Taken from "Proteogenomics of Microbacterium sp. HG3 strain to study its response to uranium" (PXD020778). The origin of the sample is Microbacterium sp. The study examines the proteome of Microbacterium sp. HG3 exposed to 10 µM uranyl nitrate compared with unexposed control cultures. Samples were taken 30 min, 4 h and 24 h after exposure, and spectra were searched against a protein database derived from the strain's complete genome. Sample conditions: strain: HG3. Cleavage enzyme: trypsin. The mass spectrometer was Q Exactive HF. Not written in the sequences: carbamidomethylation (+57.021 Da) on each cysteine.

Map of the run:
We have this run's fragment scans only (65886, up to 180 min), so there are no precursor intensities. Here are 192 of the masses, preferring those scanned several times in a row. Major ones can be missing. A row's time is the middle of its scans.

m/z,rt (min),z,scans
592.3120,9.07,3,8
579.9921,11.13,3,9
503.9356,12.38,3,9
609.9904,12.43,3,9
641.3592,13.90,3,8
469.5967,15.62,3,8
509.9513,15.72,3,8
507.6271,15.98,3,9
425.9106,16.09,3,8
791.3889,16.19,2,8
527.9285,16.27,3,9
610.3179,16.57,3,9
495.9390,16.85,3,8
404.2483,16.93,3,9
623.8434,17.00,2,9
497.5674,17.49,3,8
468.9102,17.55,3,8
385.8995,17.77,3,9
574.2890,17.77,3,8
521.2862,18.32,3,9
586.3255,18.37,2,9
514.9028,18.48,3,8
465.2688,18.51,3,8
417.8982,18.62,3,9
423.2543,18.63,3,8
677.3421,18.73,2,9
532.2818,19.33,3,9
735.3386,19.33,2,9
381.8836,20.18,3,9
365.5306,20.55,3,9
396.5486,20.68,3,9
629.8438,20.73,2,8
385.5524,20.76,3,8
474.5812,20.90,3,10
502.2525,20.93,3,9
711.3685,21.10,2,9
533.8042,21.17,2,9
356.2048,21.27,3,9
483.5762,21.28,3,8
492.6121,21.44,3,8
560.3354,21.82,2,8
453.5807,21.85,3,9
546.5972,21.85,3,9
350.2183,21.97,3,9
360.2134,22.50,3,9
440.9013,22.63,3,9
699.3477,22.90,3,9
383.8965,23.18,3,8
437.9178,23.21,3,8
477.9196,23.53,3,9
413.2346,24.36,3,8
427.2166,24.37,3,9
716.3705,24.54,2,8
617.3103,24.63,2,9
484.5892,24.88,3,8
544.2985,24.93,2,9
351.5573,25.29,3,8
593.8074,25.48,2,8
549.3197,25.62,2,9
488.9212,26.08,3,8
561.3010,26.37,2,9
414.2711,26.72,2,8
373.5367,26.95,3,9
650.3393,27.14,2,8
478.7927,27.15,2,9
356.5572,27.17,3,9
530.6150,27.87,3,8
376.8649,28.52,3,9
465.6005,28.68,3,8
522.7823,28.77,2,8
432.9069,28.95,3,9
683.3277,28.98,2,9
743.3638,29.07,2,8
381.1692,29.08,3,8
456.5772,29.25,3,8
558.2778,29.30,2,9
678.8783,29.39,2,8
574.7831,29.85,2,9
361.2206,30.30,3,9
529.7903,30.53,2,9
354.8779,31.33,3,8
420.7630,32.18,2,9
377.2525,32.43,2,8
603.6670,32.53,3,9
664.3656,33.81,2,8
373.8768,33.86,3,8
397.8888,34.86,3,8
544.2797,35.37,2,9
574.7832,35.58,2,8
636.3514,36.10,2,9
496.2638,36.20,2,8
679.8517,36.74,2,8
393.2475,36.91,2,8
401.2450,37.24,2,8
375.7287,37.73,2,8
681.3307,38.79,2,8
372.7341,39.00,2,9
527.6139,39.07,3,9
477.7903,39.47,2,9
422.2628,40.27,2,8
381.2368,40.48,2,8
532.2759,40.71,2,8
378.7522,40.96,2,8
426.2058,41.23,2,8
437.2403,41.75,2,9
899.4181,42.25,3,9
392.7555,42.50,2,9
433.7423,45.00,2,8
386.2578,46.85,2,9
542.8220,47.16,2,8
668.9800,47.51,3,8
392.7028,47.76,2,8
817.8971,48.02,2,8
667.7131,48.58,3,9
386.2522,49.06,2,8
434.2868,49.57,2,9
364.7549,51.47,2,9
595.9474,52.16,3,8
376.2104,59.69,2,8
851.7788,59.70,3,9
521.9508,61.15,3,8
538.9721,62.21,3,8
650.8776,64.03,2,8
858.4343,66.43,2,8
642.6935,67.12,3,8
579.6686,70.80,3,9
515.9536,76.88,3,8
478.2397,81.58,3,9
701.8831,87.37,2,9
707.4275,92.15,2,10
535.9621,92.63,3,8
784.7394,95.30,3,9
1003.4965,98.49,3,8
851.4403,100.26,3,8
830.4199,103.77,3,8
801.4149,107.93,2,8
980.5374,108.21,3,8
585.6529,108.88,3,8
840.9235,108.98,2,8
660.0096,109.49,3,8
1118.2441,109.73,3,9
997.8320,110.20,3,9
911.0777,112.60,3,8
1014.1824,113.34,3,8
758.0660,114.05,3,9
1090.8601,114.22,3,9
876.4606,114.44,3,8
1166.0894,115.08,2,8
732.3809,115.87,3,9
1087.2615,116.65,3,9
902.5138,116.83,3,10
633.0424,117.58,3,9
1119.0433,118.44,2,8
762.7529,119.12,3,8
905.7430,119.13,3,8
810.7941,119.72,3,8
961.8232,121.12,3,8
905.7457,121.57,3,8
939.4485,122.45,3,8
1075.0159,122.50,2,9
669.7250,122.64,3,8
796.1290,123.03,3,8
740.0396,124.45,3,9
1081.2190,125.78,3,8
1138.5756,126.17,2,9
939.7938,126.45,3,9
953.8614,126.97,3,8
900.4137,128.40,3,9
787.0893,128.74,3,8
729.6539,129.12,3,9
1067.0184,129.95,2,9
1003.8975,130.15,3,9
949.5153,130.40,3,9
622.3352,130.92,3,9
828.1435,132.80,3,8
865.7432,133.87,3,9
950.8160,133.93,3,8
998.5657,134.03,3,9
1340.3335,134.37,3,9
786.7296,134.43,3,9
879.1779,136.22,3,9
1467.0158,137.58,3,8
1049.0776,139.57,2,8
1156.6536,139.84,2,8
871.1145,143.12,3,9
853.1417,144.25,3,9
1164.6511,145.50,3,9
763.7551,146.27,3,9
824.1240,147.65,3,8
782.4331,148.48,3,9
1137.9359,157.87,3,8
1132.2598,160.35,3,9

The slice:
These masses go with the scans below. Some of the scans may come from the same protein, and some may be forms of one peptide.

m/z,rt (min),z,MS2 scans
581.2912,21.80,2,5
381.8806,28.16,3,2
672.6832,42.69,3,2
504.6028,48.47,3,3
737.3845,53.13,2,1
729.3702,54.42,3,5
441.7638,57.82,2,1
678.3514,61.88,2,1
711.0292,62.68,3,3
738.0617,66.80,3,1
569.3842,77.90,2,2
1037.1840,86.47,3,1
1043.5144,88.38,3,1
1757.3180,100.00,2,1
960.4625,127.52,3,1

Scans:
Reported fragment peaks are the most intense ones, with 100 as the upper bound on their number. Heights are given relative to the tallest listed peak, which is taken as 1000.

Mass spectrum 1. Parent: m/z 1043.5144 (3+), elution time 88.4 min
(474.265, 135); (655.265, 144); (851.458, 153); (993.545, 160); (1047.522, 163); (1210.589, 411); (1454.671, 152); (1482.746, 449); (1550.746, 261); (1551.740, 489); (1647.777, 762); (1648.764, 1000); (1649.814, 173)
Fragment assignments:
y4 474.265
y7 851.458
y15 1647.777
b9 1047.522
b10 1210.589
Candidates, best first:
  KQWGALYEAYVATPPSEDEAATYIALDR (confidence 0.90)

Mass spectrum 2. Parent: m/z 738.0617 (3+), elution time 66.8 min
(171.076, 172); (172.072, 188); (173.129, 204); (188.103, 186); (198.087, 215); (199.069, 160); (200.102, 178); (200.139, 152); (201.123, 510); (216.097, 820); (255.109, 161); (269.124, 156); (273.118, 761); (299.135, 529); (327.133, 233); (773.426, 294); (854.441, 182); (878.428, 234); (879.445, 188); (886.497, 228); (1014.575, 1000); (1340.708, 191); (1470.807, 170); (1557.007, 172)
Fragment assignments:
y8 773.426
y11 1014.575
b2 216.097
b3 273.118
b2-H2O 198.087
b2-NH3 199.069
b3-H2O 255.109
b4-NH3 327.133
a2 188.103
internal-NG 172.072
internal-SI-CO 173.129
internal-AQ 200.102
internal-SI 201.123
Candidates, best first:
  TNGAAQSIIDNIGAISRPTAGGK (confidence 0.60)
  other (confidence 0.40)

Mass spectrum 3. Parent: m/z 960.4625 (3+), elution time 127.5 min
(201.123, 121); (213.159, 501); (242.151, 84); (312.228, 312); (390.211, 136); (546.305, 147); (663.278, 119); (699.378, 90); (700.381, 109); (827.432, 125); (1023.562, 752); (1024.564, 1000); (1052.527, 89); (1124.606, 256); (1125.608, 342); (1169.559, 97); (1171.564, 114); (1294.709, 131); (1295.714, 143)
Fragment assignments: no assignments
Candidates, best first: no peptide assigned

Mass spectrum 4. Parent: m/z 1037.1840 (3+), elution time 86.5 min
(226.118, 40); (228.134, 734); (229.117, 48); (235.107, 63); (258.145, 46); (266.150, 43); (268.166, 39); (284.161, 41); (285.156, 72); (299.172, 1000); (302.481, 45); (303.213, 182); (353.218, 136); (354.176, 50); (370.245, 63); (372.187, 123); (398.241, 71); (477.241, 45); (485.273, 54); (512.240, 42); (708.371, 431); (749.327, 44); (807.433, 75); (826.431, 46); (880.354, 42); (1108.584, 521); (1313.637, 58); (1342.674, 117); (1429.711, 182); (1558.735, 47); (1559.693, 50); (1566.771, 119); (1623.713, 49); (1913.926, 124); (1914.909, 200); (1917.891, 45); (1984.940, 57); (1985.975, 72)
Fragment assignments:
y4 512.240
y6 708.371
y7 807.433
y10 1108.584
y12 1342.674
y13 1429.711
y14 1566.771
y17 1913.926
y18 1984.940
b2 228.134
b3 299.172
b4 398.241
b5 485.273
a4 370.245
internal-SF 235.107
internal-AVS 258.145
internal-VSP-H2O 266.150
internal-VSP 284.161
internal-NAV 285.156
internal-NAVS 372.187
Candidates, best first:
  INAVSPSVLEDAPSYHSSFPGFVPVSSYR (confidence 0.90)

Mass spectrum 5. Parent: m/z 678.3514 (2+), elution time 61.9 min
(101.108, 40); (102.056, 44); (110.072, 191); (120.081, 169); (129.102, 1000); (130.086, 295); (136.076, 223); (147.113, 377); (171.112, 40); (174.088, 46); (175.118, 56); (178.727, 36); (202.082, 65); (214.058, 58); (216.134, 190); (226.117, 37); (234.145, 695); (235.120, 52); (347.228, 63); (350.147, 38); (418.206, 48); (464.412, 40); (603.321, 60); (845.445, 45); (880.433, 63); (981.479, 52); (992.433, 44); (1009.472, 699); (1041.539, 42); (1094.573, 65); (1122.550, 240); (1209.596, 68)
Fragment assignments:
y1 147.113
y2 234.145
y3 347.228
y8 1041.539
b2 202.082
b7 880.433
b8 1009.472
b9 1122.550
b10 1209.596
y1-H2O 129.102
y1-NH3 130.086
y2-H2O 216.134
b8-NH3 992.433
a2 174.088
a8 981.479
imm(K) 101.108
imm(E) 102.056
imm(F) 120.081
Candidates, best first:
  NSLDRFFEISK (confidence 0.99)

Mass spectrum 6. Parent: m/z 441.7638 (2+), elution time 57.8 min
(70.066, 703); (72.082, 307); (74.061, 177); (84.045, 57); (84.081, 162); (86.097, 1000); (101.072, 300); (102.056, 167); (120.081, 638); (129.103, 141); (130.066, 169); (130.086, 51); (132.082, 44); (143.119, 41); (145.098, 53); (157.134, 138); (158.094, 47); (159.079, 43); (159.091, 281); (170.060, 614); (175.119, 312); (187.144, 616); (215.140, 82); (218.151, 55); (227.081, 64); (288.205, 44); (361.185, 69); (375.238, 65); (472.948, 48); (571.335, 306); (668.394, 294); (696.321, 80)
Fragment assignments:
y1 175.119
y2 288.205
y4 571.335
y5 668.394
b2 215.140
y1-NH3 158.094
a1 74.061
a2 187.144
imm(P) 70.066
imm(L/I) 86.097
imm(W) 159.091
Candidates, best first:
  TLPPWIR (confidence 0.90)

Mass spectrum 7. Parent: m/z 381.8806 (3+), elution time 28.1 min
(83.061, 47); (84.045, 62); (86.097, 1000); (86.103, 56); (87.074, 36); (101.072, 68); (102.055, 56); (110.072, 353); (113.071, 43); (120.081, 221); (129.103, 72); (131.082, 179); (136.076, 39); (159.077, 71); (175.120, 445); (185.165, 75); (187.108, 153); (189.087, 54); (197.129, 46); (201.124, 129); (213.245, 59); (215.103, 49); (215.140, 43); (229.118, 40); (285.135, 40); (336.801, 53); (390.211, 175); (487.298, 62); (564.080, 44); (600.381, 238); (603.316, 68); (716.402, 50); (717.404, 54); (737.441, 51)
Fragment assignments:
y1 175.120
y4 487.298
y5 600.381
y6 737.441
b2 159.077
a2 131.082
internal-ST 189.087
internal-FH 285.135
imm(Q-NH3) 84.045
imm(L/I) 86.097
imm(Q) 101.072
imm(H) 110.072
imm(F) 120.081
Candidates, best first:
  ASTFHLQAIR (confidence 0.99)

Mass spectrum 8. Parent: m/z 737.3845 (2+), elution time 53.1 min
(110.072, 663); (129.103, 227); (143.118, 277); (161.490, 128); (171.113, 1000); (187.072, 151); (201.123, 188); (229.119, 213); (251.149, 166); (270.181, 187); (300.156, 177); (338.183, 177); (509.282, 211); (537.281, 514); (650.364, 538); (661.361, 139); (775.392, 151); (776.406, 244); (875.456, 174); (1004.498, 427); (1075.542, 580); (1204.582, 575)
Fragment assignments: no assignments
Candidates, best first: none found

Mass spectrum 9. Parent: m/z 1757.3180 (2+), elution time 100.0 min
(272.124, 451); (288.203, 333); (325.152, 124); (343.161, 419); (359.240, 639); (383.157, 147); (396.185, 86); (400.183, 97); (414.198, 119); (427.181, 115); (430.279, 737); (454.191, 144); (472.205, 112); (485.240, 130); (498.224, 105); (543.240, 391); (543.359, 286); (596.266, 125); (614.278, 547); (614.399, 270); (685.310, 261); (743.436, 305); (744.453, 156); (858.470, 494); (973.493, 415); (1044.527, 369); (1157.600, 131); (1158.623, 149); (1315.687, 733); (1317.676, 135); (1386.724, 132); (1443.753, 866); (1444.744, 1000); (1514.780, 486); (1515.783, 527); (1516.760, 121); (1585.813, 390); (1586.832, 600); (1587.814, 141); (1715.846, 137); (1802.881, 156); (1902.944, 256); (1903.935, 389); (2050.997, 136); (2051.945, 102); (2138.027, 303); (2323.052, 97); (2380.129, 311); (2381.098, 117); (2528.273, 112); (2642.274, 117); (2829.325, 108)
Fragment assignments:
y2 288.203
y3 359.240
y4 430.279
y5 543.359
y6 614.399
y7 743.436
y8 858.470
y9 973.493
y10 1044.527
y11 1157.600
y13 1315.687
y14 1386.724
y15 1443.753
y16 1514.780
y17 1585.813
y20 1902.944
b3 272.124
b4 343.161
b5 472.205
b6 543.240
b7 614.278
b8 685.310
b4-H2O 325.152
b5-H2O 454.191
b7-H2O 596.266
y16 isotope 1515.783
y20 isotope 1903.935
Candidates, best first:
  AAEAEAAAGEDFGGQSFTSEAAGAGTLADDEALAALR isolated at M+2 (confidence 0.95)

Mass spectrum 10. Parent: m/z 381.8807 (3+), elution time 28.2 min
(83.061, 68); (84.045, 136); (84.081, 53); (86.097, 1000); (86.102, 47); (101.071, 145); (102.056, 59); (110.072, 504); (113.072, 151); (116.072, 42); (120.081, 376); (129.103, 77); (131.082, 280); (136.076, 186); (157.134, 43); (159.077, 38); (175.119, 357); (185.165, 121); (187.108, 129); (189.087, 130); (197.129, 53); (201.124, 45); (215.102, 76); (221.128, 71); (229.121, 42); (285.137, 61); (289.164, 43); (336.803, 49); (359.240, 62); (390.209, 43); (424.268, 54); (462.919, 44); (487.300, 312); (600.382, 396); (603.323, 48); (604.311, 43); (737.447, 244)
The same precursor as scan 7 and at about the same time. The peaks in common include scan 7's b2, y1, y4, y5 and y6.
Fragment assignments:
y1 175.119
y3 359.240
y4 487.300
y5 600.382
y6 737.447
b2 159.077
a2 131.082
internal-ST 189.087
internal-FH 285.137
imm(Q-NH3) 84.045
imm(L/I) 86.097
imm(Q) 101.071
imm(H) 110.072
imm(F) 120.081
Candidates, best first:
  ASTFHLQAIR (confidence 0.99)

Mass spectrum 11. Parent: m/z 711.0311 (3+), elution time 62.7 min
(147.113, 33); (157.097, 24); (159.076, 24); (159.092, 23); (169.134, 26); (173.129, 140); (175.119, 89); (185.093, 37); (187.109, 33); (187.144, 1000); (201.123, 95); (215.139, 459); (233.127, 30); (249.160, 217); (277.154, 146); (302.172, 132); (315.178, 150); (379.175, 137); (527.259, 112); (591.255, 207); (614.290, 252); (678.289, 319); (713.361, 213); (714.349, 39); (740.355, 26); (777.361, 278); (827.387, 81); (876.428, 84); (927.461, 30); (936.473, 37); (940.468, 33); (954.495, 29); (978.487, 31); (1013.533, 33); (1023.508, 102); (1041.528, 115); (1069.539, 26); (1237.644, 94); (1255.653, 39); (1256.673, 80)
Fragment assignments:
y1 175.119
y3 379.175
y5 591.255
y6 678.289
y7 777.361
y8 876.428
b2 215.139
b3 302.172
b9 1041.528
b11 1255.653
y3-CH4SO 315.178
y5-CH4SO 527.259
y6-CH4SO 614.290
y7-CH4SO 713.361
b9-H2O 1023.508
b11-H2O 1237.644
a2 187.144
a9 1013.533
internal-SP-CO 157.097
internal-LS-CO 173.129
internal-SP 185.093
internal-VS 187.109
internal-LS 201.123
internal-PEDREI 740.355
Candidates, best first:
  TLSPEDREILTVVSPDM(ox)GR (confidence 0.99)

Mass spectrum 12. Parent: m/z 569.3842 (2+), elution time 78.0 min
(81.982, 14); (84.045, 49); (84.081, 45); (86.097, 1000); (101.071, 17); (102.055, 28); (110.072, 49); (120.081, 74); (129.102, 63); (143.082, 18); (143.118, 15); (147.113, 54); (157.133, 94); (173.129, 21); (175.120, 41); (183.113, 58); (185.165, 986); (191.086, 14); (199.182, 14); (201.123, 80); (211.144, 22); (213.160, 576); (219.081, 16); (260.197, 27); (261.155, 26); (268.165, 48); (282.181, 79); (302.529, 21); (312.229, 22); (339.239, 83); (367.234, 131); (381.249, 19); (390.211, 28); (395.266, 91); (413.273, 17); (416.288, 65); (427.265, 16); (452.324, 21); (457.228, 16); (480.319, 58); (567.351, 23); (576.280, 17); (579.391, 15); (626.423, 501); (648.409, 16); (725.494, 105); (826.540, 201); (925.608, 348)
Fragment assignments:
y1 147.113
y2 260.197
y4 416.288
y6 626.423
y7 725.494
y8 826.540
y9 925.608
b2 213.160
b3 312.229
b4 413.273
y1-H2O 129.102
b4-H2O 395.266
a2 185.165
internal-VT-CO 173.129
internal-VT-H2O 183.113
internal-VT 201.123
internal-PL 211.144
internal-PLG 268.165
internal-VPLG 367.234
internal-PLGVL 480.319
imm(K-NH3) 84.081
imm(L/I) 86.097
Candidates, best first:
  VIVTVPLGVLK (confidence 0.99)

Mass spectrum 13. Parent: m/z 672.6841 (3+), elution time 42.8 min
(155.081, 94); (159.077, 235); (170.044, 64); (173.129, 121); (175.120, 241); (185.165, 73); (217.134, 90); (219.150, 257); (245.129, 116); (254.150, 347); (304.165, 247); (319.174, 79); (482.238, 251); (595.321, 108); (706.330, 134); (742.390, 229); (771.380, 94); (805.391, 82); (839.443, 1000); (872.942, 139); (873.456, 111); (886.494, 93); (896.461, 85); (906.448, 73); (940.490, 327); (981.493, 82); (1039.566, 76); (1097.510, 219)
Fragment assignments:
y1 175.120
y3 319.174
y4 482.238
y5 595.321
y6 742.390
y7 839.443
y8 940.490
y9 1039.566
y15^2 872.942
b2 159.077
b3-H2O 254.150
internal-PF-CO 217.134
internal-PF 245.129
internal-PADREH 706.330
Candidates, best first:
  ASLPADREHVTPFLYSGR (confidence 0.99)

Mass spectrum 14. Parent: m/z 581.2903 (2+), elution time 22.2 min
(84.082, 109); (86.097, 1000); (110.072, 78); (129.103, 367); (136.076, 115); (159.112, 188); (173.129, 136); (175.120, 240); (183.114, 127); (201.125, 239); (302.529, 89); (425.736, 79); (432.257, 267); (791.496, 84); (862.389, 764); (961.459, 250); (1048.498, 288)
Fragment assignments:
y1 175.120
y4 432.257
y8 862.389
y9 961.459
y10 1048.498
b2 201.125
b2-H2O 183.114
a2 173.129
imm(L/I) 86.097
Candidates, best first:
  ISVGEEDSVAR (confidence 0.99)

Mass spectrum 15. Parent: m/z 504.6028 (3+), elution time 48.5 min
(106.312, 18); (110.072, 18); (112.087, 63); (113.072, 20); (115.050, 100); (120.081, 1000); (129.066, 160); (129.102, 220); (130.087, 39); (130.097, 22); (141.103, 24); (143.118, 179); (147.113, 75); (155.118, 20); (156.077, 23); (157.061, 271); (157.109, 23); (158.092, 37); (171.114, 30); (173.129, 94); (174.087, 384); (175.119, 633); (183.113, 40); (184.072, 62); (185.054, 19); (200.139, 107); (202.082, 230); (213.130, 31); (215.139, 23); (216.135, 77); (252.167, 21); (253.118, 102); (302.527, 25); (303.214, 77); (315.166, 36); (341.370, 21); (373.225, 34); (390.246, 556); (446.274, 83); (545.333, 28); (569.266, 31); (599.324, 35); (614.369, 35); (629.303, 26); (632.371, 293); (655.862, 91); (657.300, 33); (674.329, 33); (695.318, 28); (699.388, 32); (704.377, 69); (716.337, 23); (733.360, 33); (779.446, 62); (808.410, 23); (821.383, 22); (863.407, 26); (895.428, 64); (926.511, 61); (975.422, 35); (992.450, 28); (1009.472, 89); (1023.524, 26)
Relative to scan 5, this peptide measures about 156.10 Da heavier. Recurring here: that scan's b2 and b8. Shifted by that mass: scan 5's y1 to 303.214 (y2 here), y2 to 390.246 (y3 here).
Fragment assignments:
y1 175.119
y2 303.214
y3 390.246
y4^2 252.167
y5 632.371
y6 779.446
y7 926.511
y9^2 599.324
y10^2 655.862
y11^2 699.388
b2 202.082
b3 315.166
b6 733.360
b8 1009.472
y1-H2O 157.109
y1-NH3 158.092
y3-NH3 373.225
y5-H2O 614.369
b2-H2O 184.072
b2-NH3 185.054
b5-NH3 569.266
b6-NH3 716.337
b7-NH3 863.407
b8-NH3 992.450
a2 174.087
internal-SK 216.135
imm(R-NH3) 112.087
imm(F) 120.081
Candidates, best first:
  NSLDRFFEISKR (confidence 0.99)

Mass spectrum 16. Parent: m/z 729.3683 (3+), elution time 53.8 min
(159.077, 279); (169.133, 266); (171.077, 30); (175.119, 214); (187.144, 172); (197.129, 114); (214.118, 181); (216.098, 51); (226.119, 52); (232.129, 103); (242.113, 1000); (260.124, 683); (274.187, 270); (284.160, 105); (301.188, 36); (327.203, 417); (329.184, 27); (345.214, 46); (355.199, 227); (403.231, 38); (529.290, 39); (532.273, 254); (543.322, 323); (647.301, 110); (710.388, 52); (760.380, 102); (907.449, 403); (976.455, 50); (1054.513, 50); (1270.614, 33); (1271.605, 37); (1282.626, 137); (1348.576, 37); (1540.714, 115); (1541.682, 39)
Fragment assignments:
y1 175.119
y2 274.187
y3 403.231
y4 532.273
y5 647.301
y6 760.380
y8 976.455
y11 1348.576
y15^2 907.449
b2 159.077
b3 260.124
b3-H2O 242.113
b4-H2O 355.199
a3 232.129
internal-PV-CO 169.133
internal-PV 197.129
internal-QS 216.098
internal-PVIRDE 710.388
Candidates, best first:
  TGTIPVIRDEQSEIDEEVR (confidence 0.99)

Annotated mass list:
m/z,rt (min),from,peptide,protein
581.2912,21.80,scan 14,ISVGEEDSVAR,-
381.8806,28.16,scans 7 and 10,ASTFHLQAIR,-
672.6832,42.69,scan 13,ASLPADREHVTPFLYSGR,-
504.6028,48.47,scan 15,NSLDRFFEISKR,NCS2 family permease (A0ACD4B9J7)
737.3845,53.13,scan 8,no label,-
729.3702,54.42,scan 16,TGTIPVIRDEQSEIDEEVR,-
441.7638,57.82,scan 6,TLPPWIR,-
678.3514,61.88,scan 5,NSLDRFFEISK,NCS2 family permease (A0ACD4B9J7)
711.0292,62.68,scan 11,TLSPEDREILTVVSPDM(ox)GR,-
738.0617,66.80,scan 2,TNGAAQSIIDNIGAISRPTAGGK (uncertain),-
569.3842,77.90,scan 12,VIVTVPLGVLK,-
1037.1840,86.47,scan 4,INAVSPSVLEDAPSYHSSFPGFVPVSSYR,-
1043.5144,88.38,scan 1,KQWGALYEAYVATPPSEDEAATYIALDR,-
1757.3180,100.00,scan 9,AAEAEAAAGEDFGGQSFTSEAAGAGTLADDEALAALR isolated at M+2,-
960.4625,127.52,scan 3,no label,-

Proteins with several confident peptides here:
- Scans 5 and 15: 2 peptides of NCS2 family permease (NMQ05_05490, A0ACD4B9J7, Microbacterium maritypicum). These scans cover residues 15-26 of its 491 residues.